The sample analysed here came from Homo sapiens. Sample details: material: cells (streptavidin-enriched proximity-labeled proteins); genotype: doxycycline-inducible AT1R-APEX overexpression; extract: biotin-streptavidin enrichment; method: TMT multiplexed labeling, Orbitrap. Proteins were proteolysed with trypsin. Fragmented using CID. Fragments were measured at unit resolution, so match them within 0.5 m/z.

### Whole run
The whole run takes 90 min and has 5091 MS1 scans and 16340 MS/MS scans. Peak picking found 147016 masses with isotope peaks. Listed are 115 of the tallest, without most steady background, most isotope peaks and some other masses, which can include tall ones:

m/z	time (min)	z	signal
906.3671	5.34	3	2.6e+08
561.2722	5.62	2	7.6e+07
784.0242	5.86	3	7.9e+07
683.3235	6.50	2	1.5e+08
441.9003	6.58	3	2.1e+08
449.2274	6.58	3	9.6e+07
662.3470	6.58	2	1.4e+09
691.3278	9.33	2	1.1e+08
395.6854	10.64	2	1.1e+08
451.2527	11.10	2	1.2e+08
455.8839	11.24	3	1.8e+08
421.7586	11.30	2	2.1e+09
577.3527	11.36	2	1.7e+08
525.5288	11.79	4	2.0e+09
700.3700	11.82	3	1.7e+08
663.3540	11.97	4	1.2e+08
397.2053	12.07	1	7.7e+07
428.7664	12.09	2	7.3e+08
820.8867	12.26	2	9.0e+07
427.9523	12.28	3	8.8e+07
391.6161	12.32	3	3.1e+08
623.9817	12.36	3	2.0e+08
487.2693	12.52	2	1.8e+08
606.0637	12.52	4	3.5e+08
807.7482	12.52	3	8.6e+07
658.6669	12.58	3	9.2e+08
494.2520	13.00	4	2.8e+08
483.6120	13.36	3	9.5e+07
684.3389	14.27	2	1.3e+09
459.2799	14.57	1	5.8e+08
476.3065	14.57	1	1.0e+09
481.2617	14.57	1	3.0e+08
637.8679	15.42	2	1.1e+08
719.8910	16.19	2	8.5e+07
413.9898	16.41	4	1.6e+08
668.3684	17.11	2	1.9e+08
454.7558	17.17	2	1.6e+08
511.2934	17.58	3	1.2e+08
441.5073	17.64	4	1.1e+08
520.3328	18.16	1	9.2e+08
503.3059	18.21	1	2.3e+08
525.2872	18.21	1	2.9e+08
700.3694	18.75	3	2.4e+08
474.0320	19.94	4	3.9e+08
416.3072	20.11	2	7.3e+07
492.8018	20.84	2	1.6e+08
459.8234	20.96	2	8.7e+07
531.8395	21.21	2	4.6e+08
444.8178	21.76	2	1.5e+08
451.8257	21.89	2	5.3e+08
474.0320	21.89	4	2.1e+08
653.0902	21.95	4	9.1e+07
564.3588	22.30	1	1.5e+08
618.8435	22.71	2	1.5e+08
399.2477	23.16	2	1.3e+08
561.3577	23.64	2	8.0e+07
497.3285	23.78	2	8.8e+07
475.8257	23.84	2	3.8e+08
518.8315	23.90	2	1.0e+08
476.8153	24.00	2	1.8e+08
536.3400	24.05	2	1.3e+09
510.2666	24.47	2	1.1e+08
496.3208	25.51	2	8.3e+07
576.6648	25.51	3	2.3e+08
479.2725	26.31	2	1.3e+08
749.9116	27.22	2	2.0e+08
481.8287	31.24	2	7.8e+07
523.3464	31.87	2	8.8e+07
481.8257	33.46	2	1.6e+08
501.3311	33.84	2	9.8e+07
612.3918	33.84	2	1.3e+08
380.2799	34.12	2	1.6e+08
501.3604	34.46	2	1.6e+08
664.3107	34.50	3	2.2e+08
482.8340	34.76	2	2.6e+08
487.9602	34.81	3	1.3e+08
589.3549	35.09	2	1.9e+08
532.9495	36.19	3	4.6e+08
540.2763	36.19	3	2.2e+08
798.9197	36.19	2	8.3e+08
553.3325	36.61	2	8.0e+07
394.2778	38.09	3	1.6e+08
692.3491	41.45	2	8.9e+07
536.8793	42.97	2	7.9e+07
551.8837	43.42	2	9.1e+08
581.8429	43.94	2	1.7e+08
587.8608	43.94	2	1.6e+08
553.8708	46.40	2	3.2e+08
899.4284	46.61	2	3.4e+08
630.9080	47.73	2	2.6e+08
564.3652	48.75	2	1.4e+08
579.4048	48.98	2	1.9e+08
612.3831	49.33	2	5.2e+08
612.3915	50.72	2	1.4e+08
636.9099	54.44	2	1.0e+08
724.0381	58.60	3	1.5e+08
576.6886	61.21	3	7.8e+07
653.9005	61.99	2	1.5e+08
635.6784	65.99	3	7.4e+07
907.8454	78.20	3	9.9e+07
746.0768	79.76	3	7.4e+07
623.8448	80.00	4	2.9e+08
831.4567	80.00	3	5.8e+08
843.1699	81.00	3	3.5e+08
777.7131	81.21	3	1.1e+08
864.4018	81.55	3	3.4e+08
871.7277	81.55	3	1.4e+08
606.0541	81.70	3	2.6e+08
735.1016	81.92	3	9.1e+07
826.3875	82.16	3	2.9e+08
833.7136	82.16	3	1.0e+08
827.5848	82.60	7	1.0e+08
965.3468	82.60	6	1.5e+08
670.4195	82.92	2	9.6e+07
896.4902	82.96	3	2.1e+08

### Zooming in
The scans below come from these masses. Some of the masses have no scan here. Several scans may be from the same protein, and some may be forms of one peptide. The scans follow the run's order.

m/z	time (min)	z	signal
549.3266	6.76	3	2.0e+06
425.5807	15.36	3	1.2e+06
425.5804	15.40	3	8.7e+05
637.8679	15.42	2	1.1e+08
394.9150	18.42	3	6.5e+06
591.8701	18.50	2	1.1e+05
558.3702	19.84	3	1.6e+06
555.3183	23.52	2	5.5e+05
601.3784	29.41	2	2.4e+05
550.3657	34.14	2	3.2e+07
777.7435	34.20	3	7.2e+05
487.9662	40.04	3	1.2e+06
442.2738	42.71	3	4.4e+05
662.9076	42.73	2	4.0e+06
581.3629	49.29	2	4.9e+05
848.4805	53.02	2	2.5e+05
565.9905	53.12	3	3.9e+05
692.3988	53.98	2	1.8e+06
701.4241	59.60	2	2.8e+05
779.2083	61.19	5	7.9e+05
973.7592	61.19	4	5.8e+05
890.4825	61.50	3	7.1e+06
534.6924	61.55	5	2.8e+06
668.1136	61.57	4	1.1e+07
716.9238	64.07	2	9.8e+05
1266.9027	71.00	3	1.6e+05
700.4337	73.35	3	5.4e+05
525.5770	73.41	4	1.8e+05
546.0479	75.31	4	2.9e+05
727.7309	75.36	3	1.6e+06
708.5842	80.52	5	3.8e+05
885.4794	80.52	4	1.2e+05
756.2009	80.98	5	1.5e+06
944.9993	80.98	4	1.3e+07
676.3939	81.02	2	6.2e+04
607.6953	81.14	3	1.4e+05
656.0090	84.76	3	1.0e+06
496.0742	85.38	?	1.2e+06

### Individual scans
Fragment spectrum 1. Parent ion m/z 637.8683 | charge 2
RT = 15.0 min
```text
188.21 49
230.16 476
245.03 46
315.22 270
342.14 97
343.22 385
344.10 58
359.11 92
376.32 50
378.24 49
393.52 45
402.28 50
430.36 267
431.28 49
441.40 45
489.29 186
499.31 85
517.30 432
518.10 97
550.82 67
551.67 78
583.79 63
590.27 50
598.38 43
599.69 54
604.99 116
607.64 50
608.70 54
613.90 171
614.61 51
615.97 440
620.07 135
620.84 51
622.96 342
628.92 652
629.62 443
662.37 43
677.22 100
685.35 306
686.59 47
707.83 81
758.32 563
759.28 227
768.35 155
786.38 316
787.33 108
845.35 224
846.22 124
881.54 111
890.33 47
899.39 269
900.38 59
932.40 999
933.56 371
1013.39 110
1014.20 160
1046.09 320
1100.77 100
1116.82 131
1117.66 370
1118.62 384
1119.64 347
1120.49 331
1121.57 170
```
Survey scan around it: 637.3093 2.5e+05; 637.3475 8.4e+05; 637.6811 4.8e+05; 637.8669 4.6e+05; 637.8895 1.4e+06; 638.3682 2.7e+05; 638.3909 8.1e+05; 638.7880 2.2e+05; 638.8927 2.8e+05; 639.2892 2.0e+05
Candidate peptides:
1. [TMT6plex]-LSSPATLNSR | 99%
Protein: Trypsin (P00761, Sus scrofa), a common contaminant
Peak assignments: 376.32 -> y3, 590.27 -> y5, 758.32 -> y7, 845.35 -> y8, 932.40 -> y9, 343.22 -> b1, 430.36 -> b2, 517.30 -> b3, 685.35 -> b5, 786.38 -> b6, 899.39 -> b7, 1013.39 -> b8, 245.03 -> y2-NH3, 359.11 -> y3-NH3, 499.31 -> b3-H2O, 768.35 -> b6-H2O, 881.54 -> b7-H2O, 315.22 -> a1, 402.28 -> a2, 489.29 -> a3 or y4, 628.92 -> precursor-H2O++, 629.62 -> precursor-NH3++, 431.28 -> b2 M+1, 518.10 -> b3 M+1, 759.28 -> y7 M+1, 787.33 -> b6 M+1, 846.22 -> y8 M+1, 900.38 -> b7 M+1, 933.56 -> y9 M+1

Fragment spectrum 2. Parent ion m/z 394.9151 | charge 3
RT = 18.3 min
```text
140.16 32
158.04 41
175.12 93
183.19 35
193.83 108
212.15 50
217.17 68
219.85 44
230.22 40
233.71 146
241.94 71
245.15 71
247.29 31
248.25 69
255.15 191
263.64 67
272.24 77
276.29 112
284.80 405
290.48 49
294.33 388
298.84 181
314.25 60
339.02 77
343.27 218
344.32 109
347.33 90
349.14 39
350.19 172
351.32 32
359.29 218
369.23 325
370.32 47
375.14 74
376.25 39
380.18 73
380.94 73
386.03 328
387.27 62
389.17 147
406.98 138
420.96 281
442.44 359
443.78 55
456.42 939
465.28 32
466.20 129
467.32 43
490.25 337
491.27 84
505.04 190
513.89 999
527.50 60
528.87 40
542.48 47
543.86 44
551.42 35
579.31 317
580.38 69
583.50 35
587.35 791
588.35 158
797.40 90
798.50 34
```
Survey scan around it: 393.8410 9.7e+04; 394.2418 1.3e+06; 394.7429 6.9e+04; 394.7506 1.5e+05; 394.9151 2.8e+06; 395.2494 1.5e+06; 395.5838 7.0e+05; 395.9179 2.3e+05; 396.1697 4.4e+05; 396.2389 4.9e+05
Candidate peptides:
1. [TMT6plex]-RPLPFAPR | 99%
Protein: 182 kDa tankyrase-1-binding protein (TNKS1BP1, Q9C0C2)
Peak assignments: 175.12 -> y1, 272.24 -> y2, 343.27 -> y3, 490.25 -> y4, 587.35 -> y5, 294.33 -> y5++, 797.40 -> y7, 386.03 -> b1, 193.83 -> b1++, 298.84 -> b3++, 347.33 -> b4++, 420.96 -> b5++, 456.42 -> b6++, 505.04 -> b7++, 255.15 -> y2-NH3, 465.28 -> b2-H2O, 466.20 -> b2-NH3, 389.17 -> precursor-H2O+++, 467.32 -> b2-NH3 M+1, 491.27 -> y4 M+1, 588.35 -> y5 M+1, 798.50 -> y7 M+1

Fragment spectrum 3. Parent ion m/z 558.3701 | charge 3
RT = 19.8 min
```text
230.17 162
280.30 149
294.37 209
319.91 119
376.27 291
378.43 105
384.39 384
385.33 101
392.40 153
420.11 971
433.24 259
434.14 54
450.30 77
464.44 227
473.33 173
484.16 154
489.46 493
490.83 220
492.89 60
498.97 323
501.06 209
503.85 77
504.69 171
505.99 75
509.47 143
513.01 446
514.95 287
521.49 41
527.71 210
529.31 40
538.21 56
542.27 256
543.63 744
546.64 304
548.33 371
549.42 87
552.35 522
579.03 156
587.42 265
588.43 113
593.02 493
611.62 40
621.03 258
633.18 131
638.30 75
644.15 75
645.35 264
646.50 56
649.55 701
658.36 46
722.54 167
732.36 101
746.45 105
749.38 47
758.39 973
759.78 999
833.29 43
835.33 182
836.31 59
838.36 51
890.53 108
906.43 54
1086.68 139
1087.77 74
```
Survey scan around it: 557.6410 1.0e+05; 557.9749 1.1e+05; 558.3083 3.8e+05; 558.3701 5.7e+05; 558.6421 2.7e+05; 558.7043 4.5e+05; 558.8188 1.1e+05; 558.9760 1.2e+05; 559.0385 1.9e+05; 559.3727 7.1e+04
Candidate peptides:
1. [TMT6plex]-K[TMT6plex]PVGSTGVIK[TMT6plex] | 99%
Protein: PDZ and LIM domain protein 5 (PDLIM5, Q96HC4)
Peak assignments: 376.27 -> y1, 489.46 -> y2, 645.35 -> y4, 746.45 -> y5, 890.53 -> y7, 1086.68 -> y9, 587.42 -> b1, 294.37 -> b1++, 392.40 -> b3++, 464.44 -> b5++, 514.95 -> b6++, 543.63 -> b7++, 593.02 -> b8++, 649.55 -> b9++, 505.99 -> b6-H2O++, 552.35 -> precursor-H2O+++, 646.50 -> y4 M+1, 1087.77 -> y9 M+1

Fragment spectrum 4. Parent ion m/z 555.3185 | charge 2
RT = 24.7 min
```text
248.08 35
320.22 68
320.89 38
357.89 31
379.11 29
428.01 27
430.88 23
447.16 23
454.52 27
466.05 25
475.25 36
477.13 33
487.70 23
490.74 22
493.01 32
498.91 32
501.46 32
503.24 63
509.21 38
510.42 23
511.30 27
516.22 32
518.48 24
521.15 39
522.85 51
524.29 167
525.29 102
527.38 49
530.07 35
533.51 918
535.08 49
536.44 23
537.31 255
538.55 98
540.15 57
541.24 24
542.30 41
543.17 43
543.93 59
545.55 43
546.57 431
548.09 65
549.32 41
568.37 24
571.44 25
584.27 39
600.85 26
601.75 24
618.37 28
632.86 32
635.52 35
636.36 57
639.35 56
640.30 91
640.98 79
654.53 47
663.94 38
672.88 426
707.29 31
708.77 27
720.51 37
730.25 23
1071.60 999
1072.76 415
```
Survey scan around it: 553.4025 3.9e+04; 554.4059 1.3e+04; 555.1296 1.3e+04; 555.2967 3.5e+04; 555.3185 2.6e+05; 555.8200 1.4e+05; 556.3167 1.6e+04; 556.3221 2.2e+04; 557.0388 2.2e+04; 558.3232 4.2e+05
Candidate peptides: no confident match

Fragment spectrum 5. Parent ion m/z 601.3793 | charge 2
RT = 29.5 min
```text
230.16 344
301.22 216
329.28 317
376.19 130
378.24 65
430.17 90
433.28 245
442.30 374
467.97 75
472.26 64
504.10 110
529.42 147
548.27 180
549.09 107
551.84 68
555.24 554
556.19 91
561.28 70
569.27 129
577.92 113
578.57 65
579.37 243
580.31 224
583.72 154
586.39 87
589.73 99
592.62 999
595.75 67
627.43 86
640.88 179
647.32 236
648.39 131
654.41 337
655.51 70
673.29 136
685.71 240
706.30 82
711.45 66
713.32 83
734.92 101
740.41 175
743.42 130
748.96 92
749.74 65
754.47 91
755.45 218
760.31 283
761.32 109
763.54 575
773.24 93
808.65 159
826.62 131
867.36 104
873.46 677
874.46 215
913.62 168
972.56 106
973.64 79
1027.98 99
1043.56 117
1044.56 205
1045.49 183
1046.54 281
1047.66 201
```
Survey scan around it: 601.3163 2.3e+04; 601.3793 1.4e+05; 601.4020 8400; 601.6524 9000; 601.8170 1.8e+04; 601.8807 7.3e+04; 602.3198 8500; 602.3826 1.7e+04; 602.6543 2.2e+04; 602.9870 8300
Candidate peptides:
1. [TMT6plex]-VLLVTASNR | 99%
Protein: Ankyrin repeat and BTB/POZ domain-containing protein 2 (ABTB2, Q8N961)
Peak assignments: 376.19 -> y3, 548.27 -> y5, 647.32 -> y6, 760.31 -> y7, 873.46 -> y8, 329.28 -> b1, 442.30 -> b2, 555.24 -> b3, 654.41 -> b4, 755.45 -> b5, 826.62 -> b6, 913.62 -> b7, 430.17 -> y4-NH3, 743.42 -> y7-NH3, 301.22 -> a1, 592.62 -> precursor-H2O++, 556.19 -> b3 M+1, 648.39 -> y6 M+1, 655.51 -> b4 M+1, 761.32 -> y7 M+1, 874.46 -> y8 M+1

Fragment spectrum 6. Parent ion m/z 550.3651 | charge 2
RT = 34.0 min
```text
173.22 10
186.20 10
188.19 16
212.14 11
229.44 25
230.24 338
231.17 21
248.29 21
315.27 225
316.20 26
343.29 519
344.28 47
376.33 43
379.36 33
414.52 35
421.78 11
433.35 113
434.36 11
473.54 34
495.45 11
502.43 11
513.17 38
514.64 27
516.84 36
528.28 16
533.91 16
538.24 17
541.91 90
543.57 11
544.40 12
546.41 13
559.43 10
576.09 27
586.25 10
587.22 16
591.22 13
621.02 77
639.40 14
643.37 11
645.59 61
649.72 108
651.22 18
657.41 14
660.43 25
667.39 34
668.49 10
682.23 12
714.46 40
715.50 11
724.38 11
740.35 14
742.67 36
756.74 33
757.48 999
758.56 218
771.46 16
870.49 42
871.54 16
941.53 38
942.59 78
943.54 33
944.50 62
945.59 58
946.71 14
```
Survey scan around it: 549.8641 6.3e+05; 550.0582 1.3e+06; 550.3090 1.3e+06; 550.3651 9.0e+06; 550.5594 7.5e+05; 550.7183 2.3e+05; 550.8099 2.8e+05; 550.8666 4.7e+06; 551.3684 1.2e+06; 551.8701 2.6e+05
Candidate peptides: unknown

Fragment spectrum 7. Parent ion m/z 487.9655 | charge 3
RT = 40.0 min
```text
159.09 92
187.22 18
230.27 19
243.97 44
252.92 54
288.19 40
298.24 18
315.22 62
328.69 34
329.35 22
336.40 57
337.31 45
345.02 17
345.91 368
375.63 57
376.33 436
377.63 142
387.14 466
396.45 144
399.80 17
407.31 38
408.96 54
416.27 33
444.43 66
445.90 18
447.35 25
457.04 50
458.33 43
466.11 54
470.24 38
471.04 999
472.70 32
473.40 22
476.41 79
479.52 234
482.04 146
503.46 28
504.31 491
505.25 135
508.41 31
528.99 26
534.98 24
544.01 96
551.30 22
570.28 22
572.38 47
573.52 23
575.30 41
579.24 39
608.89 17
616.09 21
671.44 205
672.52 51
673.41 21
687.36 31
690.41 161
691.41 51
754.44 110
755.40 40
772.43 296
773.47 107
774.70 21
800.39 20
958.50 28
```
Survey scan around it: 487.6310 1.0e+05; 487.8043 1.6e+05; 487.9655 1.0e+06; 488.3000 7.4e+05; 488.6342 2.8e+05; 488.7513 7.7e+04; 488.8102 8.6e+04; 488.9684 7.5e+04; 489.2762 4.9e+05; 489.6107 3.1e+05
Candidate peptides:
1. [TMT6plex]-ITQVTWQK[TMT6plex] | 99%
Protein: Nectin-1 (NECTIN1, Q15223)
Peak assignments: 376.33 -> y1, 504.31 -> y2, 690.41 -> y3, 345.91 -> y3++, 396.45 -> y4++, 444.43 -> b2, 572.38 -> b3, 671.44 -> b4, 336.40 -> b4++, 772.43 -> b5, 387.14 -> b5++, 958.50 -> b6, 544.01 -> b7++, 754.44 -> b5-H2O, 377.63 -> b5-H2O++, 471.04 -> b6-H2O++, 315.22 -> a1, 416.27 -> a2, 482.04 -> precursor-H2O+++, 159.09 -> imm. W, 505.25 -> y2 M+1, 573.52 -> b3 M+1, 672.52 -> b4 M+1, 691.41 -> y3 M+1, 773.47 -> b5 M+1

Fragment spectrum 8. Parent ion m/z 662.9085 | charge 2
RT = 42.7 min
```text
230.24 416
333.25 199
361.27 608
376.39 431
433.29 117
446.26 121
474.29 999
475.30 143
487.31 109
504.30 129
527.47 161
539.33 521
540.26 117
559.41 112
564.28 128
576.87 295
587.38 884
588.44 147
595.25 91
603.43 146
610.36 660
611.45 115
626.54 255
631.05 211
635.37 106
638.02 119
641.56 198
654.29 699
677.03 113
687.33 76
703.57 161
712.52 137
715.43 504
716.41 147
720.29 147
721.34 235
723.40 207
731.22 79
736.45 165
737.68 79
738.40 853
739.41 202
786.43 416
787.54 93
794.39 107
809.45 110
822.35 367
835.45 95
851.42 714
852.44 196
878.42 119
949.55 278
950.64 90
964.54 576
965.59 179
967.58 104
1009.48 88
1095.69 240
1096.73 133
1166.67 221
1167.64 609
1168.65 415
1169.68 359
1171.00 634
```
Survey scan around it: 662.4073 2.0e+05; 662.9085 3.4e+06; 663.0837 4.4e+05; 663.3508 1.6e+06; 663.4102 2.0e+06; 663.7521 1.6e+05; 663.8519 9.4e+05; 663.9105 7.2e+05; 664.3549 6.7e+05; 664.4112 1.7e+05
Candidate peptides:
1. [TMT6plex]-MLIQAYK[TMT6plex] | 99%
Protein: Glutathione S-transferase LANCL1 (LANCL1, O43813)
Peak assignments: 376.39 -> y1, 539.33 -> y2, 610.36 -> y3, 738.40 -> y4, 851.42 -> y5, 964.54 -> y6, 361.27 -> b1, 474.29 -> b2, 587.38 -> b3, 715.43 -> b4, 786.43 -> b5, 949.55 -> b6, 333.25 -> a1, 446.26 -> a2, 559.41 -> a3, 687.33 -> a4, 475.30 -> b2 M+1, 540.26 -> y2 M+1, 588.44 -> b3 M+1, 611.45 -> y3 M+1, 716.41 -> b4 M+1, 739.41 -> y4 M+1, 787.54 -> b5 M+1, 852.44 -> y5 M+1, 950.64 -> b6 M+1, 965.59 -> y6 M+1

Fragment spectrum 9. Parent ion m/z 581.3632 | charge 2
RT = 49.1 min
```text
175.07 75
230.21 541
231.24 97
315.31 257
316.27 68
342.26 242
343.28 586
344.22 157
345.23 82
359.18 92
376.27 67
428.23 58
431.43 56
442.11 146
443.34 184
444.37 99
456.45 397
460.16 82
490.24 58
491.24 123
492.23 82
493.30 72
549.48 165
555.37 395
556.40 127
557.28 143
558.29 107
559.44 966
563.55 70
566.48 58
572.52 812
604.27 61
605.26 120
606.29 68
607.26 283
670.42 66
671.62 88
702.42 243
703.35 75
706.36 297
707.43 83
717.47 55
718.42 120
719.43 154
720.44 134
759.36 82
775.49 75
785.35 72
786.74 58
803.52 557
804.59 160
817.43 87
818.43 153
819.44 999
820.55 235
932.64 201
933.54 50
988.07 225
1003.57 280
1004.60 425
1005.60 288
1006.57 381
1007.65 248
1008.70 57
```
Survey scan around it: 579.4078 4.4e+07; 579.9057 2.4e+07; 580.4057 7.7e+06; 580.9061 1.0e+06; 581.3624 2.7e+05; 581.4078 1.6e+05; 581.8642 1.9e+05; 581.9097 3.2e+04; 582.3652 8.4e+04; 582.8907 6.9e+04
Candidate peptides:
1. [TMT6plex]-ILVFTPSR | 99%
Protein: Endoribonuclease ZC3H12A (ZC3H12A, Q5D1E8) (or a close relative)
Peak assignments: 175.07 -> y1, 359.18 -> y3, 460.16 -> y4, 607.26 -> y5, 706.36 -> y6, 819.44 -> y7, 343.28 -> b1, 456.45 -> b2, 555.37 -> b3, 702.42 -> b4, 803.52 -> b5, 785.35 -> b5-H2O, 315.31 -> a1, 428.23 -> a2, 775.49 -> a5, 572.52 -> precursor-H2O++, 556.40 -> b3 M+1, 703.35 -> b4 M+1, 707.43 -> y6 M+1, 804.59 -> b5 M+1, 820.55 -> y7 M+1

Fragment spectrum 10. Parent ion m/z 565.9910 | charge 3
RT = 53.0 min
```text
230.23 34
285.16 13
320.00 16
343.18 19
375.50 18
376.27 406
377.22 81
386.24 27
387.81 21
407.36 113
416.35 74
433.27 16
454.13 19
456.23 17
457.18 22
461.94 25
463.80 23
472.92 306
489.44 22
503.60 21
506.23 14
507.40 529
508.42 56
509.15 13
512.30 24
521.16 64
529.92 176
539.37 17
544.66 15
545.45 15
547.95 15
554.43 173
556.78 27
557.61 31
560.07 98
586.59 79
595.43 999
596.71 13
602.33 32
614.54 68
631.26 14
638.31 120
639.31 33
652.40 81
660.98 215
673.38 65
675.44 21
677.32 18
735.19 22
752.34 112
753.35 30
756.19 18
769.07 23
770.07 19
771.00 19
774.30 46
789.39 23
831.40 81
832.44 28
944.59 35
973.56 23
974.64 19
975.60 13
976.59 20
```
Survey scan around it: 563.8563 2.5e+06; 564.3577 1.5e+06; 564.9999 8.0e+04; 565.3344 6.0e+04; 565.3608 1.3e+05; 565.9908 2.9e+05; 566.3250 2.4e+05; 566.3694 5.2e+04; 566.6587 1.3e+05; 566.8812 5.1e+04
Candidate peptides:
1. [TMT6plex]-SVSVATGLNMMK[TMT6plex] | 99%
Protein: BAR/IMD domain-containing adapter protein 2-like 1 (BAIAP2L1, Q9UHR4)
Peak assignments: 376.27 -> y1, 507.40 -> y2, 638.31 -> y3, 752.34 -> y4, 461.94 -> y6++, 512.30 -> y7++, 602.33 -> b4, 673.38 -> b5, 774.30 -> b6, 387.81 -> b6++, 831.40 -> b7, 944.59 -> b8, 472.92 -> b8++, 529.92 -> b9++, 595.43 -> b10++, 660.98 -> b11++, 407.36 -> b7-H2O++, 463.80 -> b8-H2O++, 560.07 -> precursor-H2O+++, 377.22 -> y1 M+1, 508.42 -> y2 M+1, 639.31 -> y3 M+1, 753.35 -> y4 M+1, 832.44 -> b7 M+1

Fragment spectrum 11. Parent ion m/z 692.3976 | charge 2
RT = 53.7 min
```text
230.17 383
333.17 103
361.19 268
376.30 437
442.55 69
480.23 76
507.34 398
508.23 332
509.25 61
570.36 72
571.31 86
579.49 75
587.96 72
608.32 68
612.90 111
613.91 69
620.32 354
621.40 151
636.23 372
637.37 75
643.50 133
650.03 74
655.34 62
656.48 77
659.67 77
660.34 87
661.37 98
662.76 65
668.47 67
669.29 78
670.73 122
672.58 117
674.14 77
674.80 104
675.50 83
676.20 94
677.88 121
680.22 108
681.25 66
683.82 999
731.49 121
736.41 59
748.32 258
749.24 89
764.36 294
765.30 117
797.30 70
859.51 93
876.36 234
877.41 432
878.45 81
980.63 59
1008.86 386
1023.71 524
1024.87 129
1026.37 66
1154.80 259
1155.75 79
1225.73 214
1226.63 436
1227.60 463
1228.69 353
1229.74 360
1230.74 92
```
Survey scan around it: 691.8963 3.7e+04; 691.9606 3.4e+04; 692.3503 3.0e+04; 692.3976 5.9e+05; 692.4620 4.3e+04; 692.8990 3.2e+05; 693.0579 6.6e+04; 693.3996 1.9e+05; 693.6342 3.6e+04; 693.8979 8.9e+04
Candidate peptides:
1. [TMT6plex]-MFQQLMK[TMT6plex] | 99%
Protein: Eukaryotic translation initiation factor 4 gamma 1 (EIF4G1, Q04637)
Peak assignments: 376.30 -> y1, 507.34 -> y2, 620.32 -> y3, 748.32 -> y4, 876.36 -> y5, 1023.71 -> y6, 361.19 -> b1, 636.23 -> b3, 764.36 -> b4, 877.41 -> b5, 731.49 -> y4-NH3, 333.17 -> a1, 480.23 -> a2, 608.32 -> a3, 736.41 -> a4, 980.63 -> a6, 859.51 -> b5-H2O or y5-NH3, 683.82 -> precursor-H2O++, 621.40 -> y3 M+1, 637.37 -> b3 M+1, 749.24 -> y4 M+1, 765.30 -> b4 M+1, 878.45 -> b5 M+1, 1024.87 -> y6 M+1

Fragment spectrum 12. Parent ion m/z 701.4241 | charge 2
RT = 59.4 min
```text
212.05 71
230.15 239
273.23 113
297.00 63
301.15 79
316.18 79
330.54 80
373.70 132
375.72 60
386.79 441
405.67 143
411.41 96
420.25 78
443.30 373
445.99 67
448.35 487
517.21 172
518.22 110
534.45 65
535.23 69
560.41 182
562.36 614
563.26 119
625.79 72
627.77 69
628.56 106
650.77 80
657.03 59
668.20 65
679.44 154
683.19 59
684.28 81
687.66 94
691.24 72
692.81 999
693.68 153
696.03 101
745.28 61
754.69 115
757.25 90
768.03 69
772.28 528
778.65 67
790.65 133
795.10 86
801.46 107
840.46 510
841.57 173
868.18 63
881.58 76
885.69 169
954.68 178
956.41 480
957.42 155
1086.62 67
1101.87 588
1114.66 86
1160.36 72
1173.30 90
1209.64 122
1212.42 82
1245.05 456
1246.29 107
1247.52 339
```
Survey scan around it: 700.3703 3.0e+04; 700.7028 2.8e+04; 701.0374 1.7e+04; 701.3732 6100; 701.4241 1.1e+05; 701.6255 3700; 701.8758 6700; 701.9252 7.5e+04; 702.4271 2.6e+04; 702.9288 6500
Candidate peptides:
1. [TMT6plex]-AFNPLLAGTIR | 99%
Protein: Kinesin-like protein KIF1A (KIF1A, Q12756) (or a close relative)
Peak assignments: 517.21 -> y5, 840.46 -> y8, 954.68 -> y9, 1101.87 -> y10, 301.15 -> b1, 448.35 -> b2, 562.36 -> b3, 772.28 -> b5, 885.69 -> b6, 956.41 -> b7, 1114.66 -> b9, 1209.64 -> b10-H2O, 273.23 -> a1, 420.25 -> a2, 534.45 -> a3, 1086.62 -> a9, 692.81 -> precursor-H2O++, 563.26 -> b3 M+1, 841.57 -> y8 M+1, 957.42 -> b7 M+1

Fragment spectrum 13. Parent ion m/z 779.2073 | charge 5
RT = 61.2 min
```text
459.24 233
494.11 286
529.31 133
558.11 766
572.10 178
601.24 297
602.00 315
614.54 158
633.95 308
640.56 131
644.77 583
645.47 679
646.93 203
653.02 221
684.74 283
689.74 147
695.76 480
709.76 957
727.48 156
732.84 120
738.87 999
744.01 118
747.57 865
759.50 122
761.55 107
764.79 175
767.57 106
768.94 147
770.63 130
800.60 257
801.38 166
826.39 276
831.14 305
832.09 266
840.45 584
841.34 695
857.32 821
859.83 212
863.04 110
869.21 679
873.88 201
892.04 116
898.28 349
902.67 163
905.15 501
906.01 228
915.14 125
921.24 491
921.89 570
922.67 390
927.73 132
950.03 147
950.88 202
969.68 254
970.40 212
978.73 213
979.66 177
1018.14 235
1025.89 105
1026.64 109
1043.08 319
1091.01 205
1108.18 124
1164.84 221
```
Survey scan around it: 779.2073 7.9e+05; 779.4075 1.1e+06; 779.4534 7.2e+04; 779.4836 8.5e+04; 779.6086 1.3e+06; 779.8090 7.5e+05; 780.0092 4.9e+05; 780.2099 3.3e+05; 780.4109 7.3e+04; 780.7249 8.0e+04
Candidate peptides:
1. LEK[TMT6plex]EIETYHNLLEGGQEDFESSGAGK[TMT6plex]IGLGGR | 99%
Protein: Keratin, type I cytoskeletal 9 (KRT9, P35527) (or a close relative), a common contaminant
Peak assignments: 459.24 -> y5, 558.11 -> y10++, 905.15 -> y16++, 1025.89 -> y19++, 1091.01 -> y20++, 744.01 -> b10++, 800.60 -> b11++, 857.32 -> b12++, 950.03 -> b14++, 978.73 -> b15++, 695.76 -> b16+++, 1164.84 -> b18++

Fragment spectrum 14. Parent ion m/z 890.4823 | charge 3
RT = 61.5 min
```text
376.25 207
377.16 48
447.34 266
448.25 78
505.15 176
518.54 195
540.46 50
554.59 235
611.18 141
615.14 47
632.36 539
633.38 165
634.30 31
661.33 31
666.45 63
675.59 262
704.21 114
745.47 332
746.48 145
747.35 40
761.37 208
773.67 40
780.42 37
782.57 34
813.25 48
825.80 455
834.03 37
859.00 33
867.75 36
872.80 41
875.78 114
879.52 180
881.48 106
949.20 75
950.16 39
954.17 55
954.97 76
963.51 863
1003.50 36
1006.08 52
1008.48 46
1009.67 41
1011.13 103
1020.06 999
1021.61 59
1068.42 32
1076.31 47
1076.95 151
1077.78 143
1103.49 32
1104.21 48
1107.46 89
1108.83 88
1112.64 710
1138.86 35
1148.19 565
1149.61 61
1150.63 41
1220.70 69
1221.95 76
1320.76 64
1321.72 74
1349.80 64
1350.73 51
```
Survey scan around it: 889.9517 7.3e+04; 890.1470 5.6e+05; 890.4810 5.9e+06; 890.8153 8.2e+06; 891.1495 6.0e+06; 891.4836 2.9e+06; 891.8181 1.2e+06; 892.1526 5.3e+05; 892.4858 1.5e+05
Candidate peptides:
1. [TMT6plex]-LGEHNIDVLEGNEQFINAAK[TMT6plex] | 99%
Protein: Trypsin (P00761, Sus scrofa), a common contaminant
Peak assignments: 376.25 -> y1, 447.34 -> y2, 632.36 -> y4, 745.47 -> y5, 1149.61 -> y8, 1320.76 -> y10, 780.42 -> b5, 1008.48 -> b7, 505.15 -> b7++, 1107.46 -> b8, 554.59 -> b8++, 1220.70 -> b9, 611.18 -> b9++, 1349.80 -> b10, 675.59 -> b10++, 704.21 -> b11++, 761.37 -> b12++, 825.80 -> b13++, 1076.95 -> b17++, 377.16 -> y1 M+1, 448.25 -> y2 M+1, 633.38 -> y4 M+1, 746.48 -> y5 M+1, 1150.63 -> y8 M+1, 1350.73 -> b10 M+1

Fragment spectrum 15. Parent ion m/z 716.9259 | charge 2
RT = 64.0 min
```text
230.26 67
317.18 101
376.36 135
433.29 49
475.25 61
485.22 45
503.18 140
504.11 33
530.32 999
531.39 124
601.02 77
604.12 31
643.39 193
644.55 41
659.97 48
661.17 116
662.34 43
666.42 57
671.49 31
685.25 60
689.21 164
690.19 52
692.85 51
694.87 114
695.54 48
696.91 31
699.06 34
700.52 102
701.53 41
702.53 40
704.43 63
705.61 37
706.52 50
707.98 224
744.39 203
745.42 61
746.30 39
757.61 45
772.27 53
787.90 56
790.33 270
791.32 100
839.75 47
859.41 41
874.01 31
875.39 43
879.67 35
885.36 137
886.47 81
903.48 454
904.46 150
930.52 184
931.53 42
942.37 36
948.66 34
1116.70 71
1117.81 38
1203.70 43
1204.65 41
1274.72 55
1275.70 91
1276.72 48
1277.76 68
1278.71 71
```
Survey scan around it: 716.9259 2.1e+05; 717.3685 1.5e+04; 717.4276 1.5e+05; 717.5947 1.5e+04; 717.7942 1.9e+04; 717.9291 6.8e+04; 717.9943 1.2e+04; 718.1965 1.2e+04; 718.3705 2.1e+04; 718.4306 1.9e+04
Candidate peptides:
1. [TMT6plex]-SWWTLPGK[TMT6plex] | 90%
Protein: Epithelial membrane protein 3 (EMP3, P54852)
Peak assignments: 376.36 -> y1, 433.29 -> y2, 530.32 -> y3, 643.39 -> y4, 744.39 -> y5, 930.52 -> y6, 1116.70 -> y7, 317.18 -> b1, 503.18 -> b2, 689.21 -> b3, 790.33 -> b4, 903.48 -> b5, 485.22 -> b2-H2O, 772.27 -> b4-H2O, 885.36 -> b5-H2O, 475.25 -> a2, 707.98 -> precursor-H2O++, 504.11 -> b2 M+1, 531.39 -> y3 M+1, 644.55 -> y4 M+1, 690.19 -> b3 M+1, 745.42 -> y5 M+1, 791.32 -> b4 M+1, 886.47 -> b5-H2O M+1, 904.46 -> b5 M+1, 931.53 -> y6 M+1, 1117.81 -> y7 M+1

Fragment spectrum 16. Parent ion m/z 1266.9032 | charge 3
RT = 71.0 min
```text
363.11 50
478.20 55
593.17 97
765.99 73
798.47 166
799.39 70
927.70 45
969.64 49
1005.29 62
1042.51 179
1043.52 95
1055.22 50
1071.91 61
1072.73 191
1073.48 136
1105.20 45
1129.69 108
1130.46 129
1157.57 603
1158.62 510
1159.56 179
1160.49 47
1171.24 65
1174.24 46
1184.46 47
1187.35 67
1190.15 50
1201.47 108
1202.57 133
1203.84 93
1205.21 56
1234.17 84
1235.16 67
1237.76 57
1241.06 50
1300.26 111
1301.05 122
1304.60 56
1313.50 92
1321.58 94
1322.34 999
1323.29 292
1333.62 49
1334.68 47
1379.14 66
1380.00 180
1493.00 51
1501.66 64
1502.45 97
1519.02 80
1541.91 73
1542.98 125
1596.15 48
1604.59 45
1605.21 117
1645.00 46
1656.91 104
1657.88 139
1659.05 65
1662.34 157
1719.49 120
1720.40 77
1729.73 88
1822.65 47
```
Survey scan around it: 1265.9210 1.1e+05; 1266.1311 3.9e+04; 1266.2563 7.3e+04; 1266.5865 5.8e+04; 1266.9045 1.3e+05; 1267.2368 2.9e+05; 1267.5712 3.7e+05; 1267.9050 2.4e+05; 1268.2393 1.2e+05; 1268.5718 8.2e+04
Candidate peptides:
1. [TMT6plex]-LGLGIDEDDPTADDTSAAVTEEMPPLEGDDDTSR plus a sodium ion in place of a proton (+21.982 Da), site not determined | 40%
Protein: Heat shock protein HSP 90-alpha (HSP90AA1, P07900), if the peptide is right
Peak assignments: 363.11 -> y3, 478.20 -> y4, 593.17 -> y5, 1201.47 -> y11, 1071.91 -> y20++, 1129.69 -> y21++, 1321.58 -> y25++, 1379.14 -> y26++, 798.47 -> b6, 1042.51 -> b8, 1157.57 -> b9, 1234.17 -> b22++, 1184.46 -> y11-NH3, 1729.73 -> a15, 799.39 -> b6 M+1

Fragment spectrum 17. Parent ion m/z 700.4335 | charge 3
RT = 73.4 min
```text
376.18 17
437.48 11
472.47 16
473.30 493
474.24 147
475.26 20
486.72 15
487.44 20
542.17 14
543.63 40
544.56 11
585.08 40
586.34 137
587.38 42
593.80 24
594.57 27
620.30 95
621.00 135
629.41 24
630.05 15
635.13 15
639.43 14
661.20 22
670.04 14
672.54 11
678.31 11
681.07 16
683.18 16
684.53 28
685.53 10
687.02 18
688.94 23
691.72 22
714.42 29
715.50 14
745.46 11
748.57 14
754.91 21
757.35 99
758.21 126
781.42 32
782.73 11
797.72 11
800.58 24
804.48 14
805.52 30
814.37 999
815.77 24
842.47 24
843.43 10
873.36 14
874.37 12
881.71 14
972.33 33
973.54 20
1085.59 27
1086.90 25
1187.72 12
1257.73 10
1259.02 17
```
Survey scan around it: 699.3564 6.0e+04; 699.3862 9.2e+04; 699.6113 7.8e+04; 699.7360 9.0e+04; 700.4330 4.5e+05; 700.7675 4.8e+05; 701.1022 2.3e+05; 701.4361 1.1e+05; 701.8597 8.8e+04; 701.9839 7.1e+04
Candidate peptides:
1. [TMT6plex]-TTLSIQVLTAQQLPK[TMT6plex] | 99%
Protein: 1-phosphatidylinositol 4,5-bisphosphate phosphodiesterase delta-3 (PLCD3, Q8N3E9)
Peak assignments: 473.30 -> y2, 586.34 -> y3, 714.42 -> y4, 842.47 -> y5, 1085.59 -> b8, 593.80 -> b9++, 1257.73 -> b10, 629.41 -> b10++, 757.35 -> b12++, 814.37 -> b13++, 620.30 -> b10-H2O++, 684.53 -> b11-H2O++, 474.24 -> y2 M+1, 587.38 -> y3 M+1, 715.50 -> y4 M+1, 843.43 -> y5 M+1

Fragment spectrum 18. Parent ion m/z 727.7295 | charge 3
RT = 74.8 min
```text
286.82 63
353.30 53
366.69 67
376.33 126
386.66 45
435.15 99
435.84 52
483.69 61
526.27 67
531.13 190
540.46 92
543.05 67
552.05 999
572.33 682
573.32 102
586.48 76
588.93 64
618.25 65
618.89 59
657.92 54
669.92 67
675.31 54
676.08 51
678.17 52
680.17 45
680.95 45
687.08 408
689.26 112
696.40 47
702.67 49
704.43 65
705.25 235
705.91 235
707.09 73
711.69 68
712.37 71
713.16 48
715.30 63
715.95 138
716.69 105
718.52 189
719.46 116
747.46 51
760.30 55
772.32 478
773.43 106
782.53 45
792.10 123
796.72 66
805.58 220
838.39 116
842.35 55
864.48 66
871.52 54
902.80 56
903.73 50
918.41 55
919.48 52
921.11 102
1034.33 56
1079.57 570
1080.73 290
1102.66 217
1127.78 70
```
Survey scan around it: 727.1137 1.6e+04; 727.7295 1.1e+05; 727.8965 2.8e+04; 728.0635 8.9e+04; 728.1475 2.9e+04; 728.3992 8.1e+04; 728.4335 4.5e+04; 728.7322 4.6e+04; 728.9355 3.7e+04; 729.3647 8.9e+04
Candidate peptides:
1. [TMT6plex]-QNNWPPLPSWC[Carbamidomethyl]PVK[TMT6plex] | 99%
Protein: Secretory carrier-associated membrane protein 2 (SCAMP2, O15127)
Peak assignments: 376.33 -> y1, 572.33 -> y3, 918.41 -> y5, 1102.66 -> y7, 552.05 -> y7++, 705.25 -> y10++, 586.48 -> b3, 772.32 -> b4, 1079.57 -> b7, 540.46 -> b7++, 588.93 -> b8++, 805.58 -> b11++, 716.69 -> b10-H2O++, 573.32 -> y3 M+1, 773.43 -> b4 M+1, 1080.73 -> b7 M+1

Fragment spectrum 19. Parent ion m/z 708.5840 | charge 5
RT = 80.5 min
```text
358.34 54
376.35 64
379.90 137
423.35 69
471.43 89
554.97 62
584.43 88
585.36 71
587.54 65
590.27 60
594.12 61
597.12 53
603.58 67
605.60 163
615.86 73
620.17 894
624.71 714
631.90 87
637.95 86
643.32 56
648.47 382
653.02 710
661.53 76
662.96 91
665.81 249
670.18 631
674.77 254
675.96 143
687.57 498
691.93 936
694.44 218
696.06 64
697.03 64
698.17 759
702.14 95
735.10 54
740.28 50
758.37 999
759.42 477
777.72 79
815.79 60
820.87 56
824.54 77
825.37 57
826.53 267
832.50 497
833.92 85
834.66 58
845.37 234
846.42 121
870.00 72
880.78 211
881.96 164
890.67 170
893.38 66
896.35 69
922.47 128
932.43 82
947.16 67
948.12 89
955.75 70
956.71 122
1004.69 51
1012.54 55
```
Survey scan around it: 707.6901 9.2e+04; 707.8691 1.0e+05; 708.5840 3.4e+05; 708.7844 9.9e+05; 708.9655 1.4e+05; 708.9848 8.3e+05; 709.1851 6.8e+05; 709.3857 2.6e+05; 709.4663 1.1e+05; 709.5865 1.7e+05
Relative to scan 1, this peptide measures about 2264.16 Da heavier. Recurring here: that scan's y5, y7, y8 and y9.
Candidate peptides:
1. IITHPNFNGNTLDNDIMLIK[TMT6plex]LSSPATLNSR | 99%
Protein: Trypsin (P00761, Sus scrofa), a common contaminant
Peak assignments: 590.27 -> y5, 758.37 -> y7, 379.90 -> y7++, 845.37 -> y8, 932.43 -> y9, 702.14 -> y11++, 605.60 -> b11++, 833.92 -> b15++, 890.67 -> b16++, 1012.54 -> b18++, 832.50 -> b20+++, 643.32 -> y6-H2O, 759.42 -> y7 M+1, 846.42 -> y8 M+1

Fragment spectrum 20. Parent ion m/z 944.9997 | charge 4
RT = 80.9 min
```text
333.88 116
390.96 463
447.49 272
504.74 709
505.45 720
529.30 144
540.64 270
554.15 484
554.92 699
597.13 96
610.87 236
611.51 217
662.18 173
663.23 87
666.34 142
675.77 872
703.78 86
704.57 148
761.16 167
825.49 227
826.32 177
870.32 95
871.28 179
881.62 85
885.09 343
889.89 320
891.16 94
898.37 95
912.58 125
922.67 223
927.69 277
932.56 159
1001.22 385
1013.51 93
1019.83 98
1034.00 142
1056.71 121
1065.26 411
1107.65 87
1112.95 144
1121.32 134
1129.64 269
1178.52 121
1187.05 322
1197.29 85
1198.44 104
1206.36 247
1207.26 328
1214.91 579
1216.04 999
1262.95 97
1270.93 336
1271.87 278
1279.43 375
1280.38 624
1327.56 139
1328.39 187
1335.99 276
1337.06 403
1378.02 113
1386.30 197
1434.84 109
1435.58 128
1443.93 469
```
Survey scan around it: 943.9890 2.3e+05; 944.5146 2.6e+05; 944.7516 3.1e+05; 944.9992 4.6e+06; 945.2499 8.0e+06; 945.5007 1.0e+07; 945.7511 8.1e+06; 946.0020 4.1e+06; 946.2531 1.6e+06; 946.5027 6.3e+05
Relative to scan 14, the neutral mass is about 1107.54 Da heavier. The peaks in common include that scan's b7++, b8, b8++, b9++, b10++, b11++, b12++ and b13++.
Candidate peptides:
1. [TMT6plex]-LGEHNIDVLEGNEQFINAAK[TMT6plex]IITHPNFNGN | 99%
Protein: Trypsin (P00761, Sus scrofa), a common contaminant
Peak assignments: 662.18 -> y6, 1013.51 -> y9, 1214.91 -> y20++, 1279.43 -> y21++, 1335.99 -> y22++, 891.16 -> y22+++, 529.30 -> b3, 666.34 -> b4, 333.88 -> b4++, 390.96 -> b5++, 447.49 -> b6++, 504.74 -> b7++, 1107.65 -> b8, 554.15 -> b8++, 610.87 -> b9++, 675.77 -> b10++, 703.78 -> b11++, 761.16 -> b12++, 825.49 -> b13++, 889.89 -> b14++, 1019.83 -> b16++, 1216.04 -> b29+++, 663.23 -> y6 M+1

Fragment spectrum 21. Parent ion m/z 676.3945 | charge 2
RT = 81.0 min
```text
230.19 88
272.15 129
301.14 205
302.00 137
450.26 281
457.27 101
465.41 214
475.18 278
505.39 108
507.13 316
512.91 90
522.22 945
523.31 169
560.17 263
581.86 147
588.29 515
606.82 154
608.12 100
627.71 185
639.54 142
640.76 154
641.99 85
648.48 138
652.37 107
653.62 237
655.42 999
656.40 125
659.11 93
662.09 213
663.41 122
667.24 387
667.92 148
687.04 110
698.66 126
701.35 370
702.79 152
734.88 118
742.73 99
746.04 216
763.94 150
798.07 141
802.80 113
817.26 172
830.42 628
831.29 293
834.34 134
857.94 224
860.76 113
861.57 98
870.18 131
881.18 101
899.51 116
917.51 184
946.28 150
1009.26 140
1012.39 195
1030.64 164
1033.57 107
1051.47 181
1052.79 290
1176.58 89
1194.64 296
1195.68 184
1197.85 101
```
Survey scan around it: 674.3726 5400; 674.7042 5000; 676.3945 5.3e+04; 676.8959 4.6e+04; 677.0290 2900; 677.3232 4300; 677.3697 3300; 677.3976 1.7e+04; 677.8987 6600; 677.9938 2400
Candidate peptides:
1. [TMT6plex]-ASSILESLFR | 99%
Protein: Ubiquitin carboxyl-terminal hydrolase 24 (USP24, Q9UPU5)
Peak assignments: 522.22 -> y4, 1051.47 -> y9, 301.14 -> b1, 475.18 -> b3, 588.29 -> b4, 701.35 -> b5, 830.42 -> b6, 917.51 -> b7, 1030.64 -> b8, 457.27 -> b3-H2O, 899.51 -> b7-H2O, 667.24 -> precursor-H2O++, 523.31 -> y4 M+1, 831.29 -> b6 M+1

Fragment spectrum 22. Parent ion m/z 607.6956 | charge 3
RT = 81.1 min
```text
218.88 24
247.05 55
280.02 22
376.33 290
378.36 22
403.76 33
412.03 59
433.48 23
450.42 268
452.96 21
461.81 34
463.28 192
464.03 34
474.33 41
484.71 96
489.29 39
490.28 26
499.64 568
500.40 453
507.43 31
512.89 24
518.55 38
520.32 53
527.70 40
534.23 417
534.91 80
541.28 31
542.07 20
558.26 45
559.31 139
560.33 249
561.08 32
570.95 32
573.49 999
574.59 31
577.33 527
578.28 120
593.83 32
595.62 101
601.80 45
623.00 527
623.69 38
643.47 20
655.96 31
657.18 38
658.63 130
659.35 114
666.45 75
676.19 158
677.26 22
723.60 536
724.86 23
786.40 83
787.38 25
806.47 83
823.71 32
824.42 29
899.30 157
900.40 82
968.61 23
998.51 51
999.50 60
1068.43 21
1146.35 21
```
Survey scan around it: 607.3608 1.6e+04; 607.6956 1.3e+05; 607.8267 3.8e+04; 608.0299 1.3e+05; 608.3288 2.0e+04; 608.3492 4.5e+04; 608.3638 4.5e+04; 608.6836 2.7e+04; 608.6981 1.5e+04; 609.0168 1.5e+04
Candidate peptides:
1. [TMT6plex]-C[Carbamidomethyl]VSPLLVFVNSK[TMT6plex] | 99%
Protein: Diacylglycerol kinase eta (DGKH, Q86XP1)
Peak assignments: 376.33 -> y1, 463.28 -> y2, 577.33 -> y3, 676.19 -> y4, 461.81 -> y6++, 489.29 -> b2, 786.40 -> b5, 450.42 -> b6++, 998.51 -> b7, 499.64 -> b7++, 573.49 -> b8++, 623.00 -> b9++, 723.60 -> b11++, 559.31 -> y3-H2O, 560.33 -> y3-NH3, 659.35 -> y4-NH3, 806.47 -> y5-NH3, 558.26 -> b3-H2O, 578.28 -> y3 M+1, 677.26 -> y4 M+1, 787.38 -> b5 M+1

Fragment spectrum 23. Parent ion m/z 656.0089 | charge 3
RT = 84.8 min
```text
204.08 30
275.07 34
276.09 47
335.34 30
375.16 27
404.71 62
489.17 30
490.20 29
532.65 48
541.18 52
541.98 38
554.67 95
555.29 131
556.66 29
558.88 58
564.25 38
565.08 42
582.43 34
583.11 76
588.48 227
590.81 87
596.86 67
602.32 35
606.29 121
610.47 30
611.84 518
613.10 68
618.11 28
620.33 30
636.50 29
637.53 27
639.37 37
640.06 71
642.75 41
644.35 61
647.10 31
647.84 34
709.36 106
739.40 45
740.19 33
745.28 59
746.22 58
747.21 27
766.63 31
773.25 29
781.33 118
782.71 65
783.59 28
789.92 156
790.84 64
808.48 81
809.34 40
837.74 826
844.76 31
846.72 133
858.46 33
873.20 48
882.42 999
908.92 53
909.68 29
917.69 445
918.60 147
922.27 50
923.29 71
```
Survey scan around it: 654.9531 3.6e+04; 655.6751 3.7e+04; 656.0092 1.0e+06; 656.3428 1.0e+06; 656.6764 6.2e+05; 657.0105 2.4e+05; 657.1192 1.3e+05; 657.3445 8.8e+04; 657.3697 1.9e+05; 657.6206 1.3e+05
Candidate peptides:
1. [TMT6plex]-VCNYVNWIQQTIAAN | 90%
Protein: Trypsin (P00761, Sus scrofa), a common contaminant
Peak assignments: 204.08 -> y2, 275.07 -> y3, 489.17 -> y5, 745.28 -> y7, 858.46 -> y8, 709.36 -> b4, 808.48 -> b5, 554.67 -> b7++, 789.92 -> b11++, 846.72 -> b12++, 882.42 -> b13++, 917.69 -> b14++, 837.74 -> b12-H2O++, 781.33 -> b11-H2O++ or b11-NH3++, 809.34 -> b5 M+1

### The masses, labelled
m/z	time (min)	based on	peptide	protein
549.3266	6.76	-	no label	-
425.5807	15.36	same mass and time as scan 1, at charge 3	[TMT6plex]-LSSPATLNSR	Trypsin (P00761) of Sus scrofa, a contaminant
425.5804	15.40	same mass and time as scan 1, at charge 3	[TMT6plex]-LSSPATLNSR	Trypsin (P00761) of Sus scrofa, a contaminant
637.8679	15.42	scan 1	[TMT6plex]-LSSPATLNSR	Trypsin (P00761) of Sus scrofa, a contaminant
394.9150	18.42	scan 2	[TMT6plex]-RPLPFAPR	TNKS1BP1
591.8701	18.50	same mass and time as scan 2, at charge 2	[TMT6plex]-RPLPFAPR	TNKS1BP1
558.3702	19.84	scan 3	[TMT6plex]-K[TMT6plex]PVGSTGVIK[TMT6plex]	PDLIM5
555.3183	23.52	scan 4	no label	-
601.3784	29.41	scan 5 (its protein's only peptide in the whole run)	[TMT6plex]-VLLVTASNR	ABTB2 (rests on one peptide)
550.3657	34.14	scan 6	no label	-
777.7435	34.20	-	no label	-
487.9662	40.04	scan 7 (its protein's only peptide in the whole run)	[TMT6plex]-ITQVTWQK[TMT6plex]	NECTIN1 (rests on one peptide)
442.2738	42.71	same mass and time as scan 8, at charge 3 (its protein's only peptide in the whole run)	[TMT6plex]-MLIQAYK[TMT6plex]	LANCL1 (rests on one peptide)
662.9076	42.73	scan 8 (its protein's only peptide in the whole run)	[TMT6plex]-MLIQAYK[TMT6plex]	LANCL1 (rests on one peptide)
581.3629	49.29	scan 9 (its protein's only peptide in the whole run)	[TMT6plex]-ILVFTPSR	ZC3H12A (or a close relative) (rests on one peptide)
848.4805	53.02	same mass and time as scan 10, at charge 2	[TMT6plex]-SVSVATGLNMMK[TMT6plex]	BAIAP2L1
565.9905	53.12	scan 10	[TMT6plex]-SVSVATGLNMMK[TMT6plex]	BAIAP2L1
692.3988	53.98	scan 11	[TMT6plex]-MFQQLMK[TMT6plex]	EIF4G1
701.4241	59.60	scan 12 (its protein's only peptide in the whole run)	[TMT6plex]-AFNPLLAGTIR	KIF1A (or a close relative) (rests on one peptide)
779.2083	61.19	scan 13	LEK[TMT6plex]EIETYHNLLEGGQEDFESSGAGK[TMT6plex]IGLGGR	KRT9 (or a close relative), a contaminant
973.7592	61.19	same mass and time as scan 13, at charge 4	LEK[TMT6plex]EIETYHNLLEGGQEDFESSGAGK[TMT6plex]IGLGGR	KRT9 (or a close relative), a contaminant
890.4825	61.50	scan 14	[TMT6plex]-LGEHNIDVLEGNEQFINAAK[TMT6plex]	Trypsin (P00761) of Sus scrofa, a contaminant
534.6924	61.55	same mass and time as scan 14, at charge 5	[TMT6plex]-LGEHNIDVLEGNEQFINAAK[TMT6plex]	Trypsin (P00761) of Sus scrofa, a contaminant
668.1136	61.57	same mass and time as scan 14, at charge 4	[TMT6plex]-LGEHNIDVLEGNEQFINAAK[TMT6plex]	Trypsin (P00761) of Sus scrofa, a contaminant
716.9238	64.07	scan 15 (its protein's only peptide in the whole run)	[TMT6plex]-SWWTLPGK[TMT6plex]	EMP3 (rests on one peptide)
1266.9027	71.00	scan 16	[TMT6plex]-LGLGIDEDDPTADDTSAAVTEEMPPLEGDDDTSR + a sodium ion in place of a proton (+21.982 Da) (site open) (only a guess)	HSP90AA1, if the peptide is right
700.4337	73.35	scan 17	[TMT6plex]-TTLSIQVLTAQQLPK[TMT6plex]	PLCD3
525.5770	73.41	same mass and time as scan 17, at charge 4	[TMT6plex]-TTLSIQVLTAQQLPK[TMT6plex]	PLCD3
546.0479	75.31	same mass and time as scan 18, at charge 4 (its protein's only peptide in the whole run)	[TMT6plex]-QNNWPPLPSWC[Carbamidomethyl]PVK[TMT6plex]	SCAMP2 (rests on one peptide)
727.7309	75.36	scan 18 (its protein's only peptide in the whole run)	[TMT6plex]-QNNWPPLPSWC[Carbamidomethyl]PVK[TMT6plex]	SCAMP2 (rests on one peptide)
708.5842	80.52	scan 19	IITHPNFNGNTLDNDIMLIK[TMT6plex]LSSPATLNSR	Trypsin (P00761) of Sus scrofa, a contaminant
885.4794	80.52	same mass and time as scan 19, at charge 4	IITHPNFNGNTLDNDIMLIK[TMT6plex]LSSPATLNSR	Trypsin (P00761) of Sus scrofa, a contaminant
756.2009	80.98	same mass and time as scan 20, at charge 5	[TMT6plex]-LGEHNIDVLEGNEQFINAAK[TMT6plex]IITHPNFNGN	Trypsin (P00761) of Sus scrofa, a contaminant
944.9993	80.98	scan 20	[TMT6plex]-LGEHNIDVLEGNEQFINAAK[TMT6plex]IITHPNFNGN	Trypsin (P00761) of Sus scrofa, a contaminant
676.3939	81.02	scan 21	[TMT6plex]-ASSILESLFR	USP24
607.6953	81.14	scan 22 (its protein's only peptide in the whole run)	[TMT6plex]-C[Carbamidomethyl]VSPLLVFVNSK[TMT6plex]	DGKH (rests on one peptide)
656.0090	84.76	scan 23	[TMT6plex]-VCNYVNWIQQTIAAN	Trypsin (P00761) of Sus scrofa, a contaminant
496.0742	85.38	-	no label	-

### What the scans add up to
- Scans 1, 14, 19, 20 and 23: 5 peptides of Trypsin (P00761, Sus scrofa), a common contaminant. These scans cover residues 58-107 and 217-231 of its 231 residues.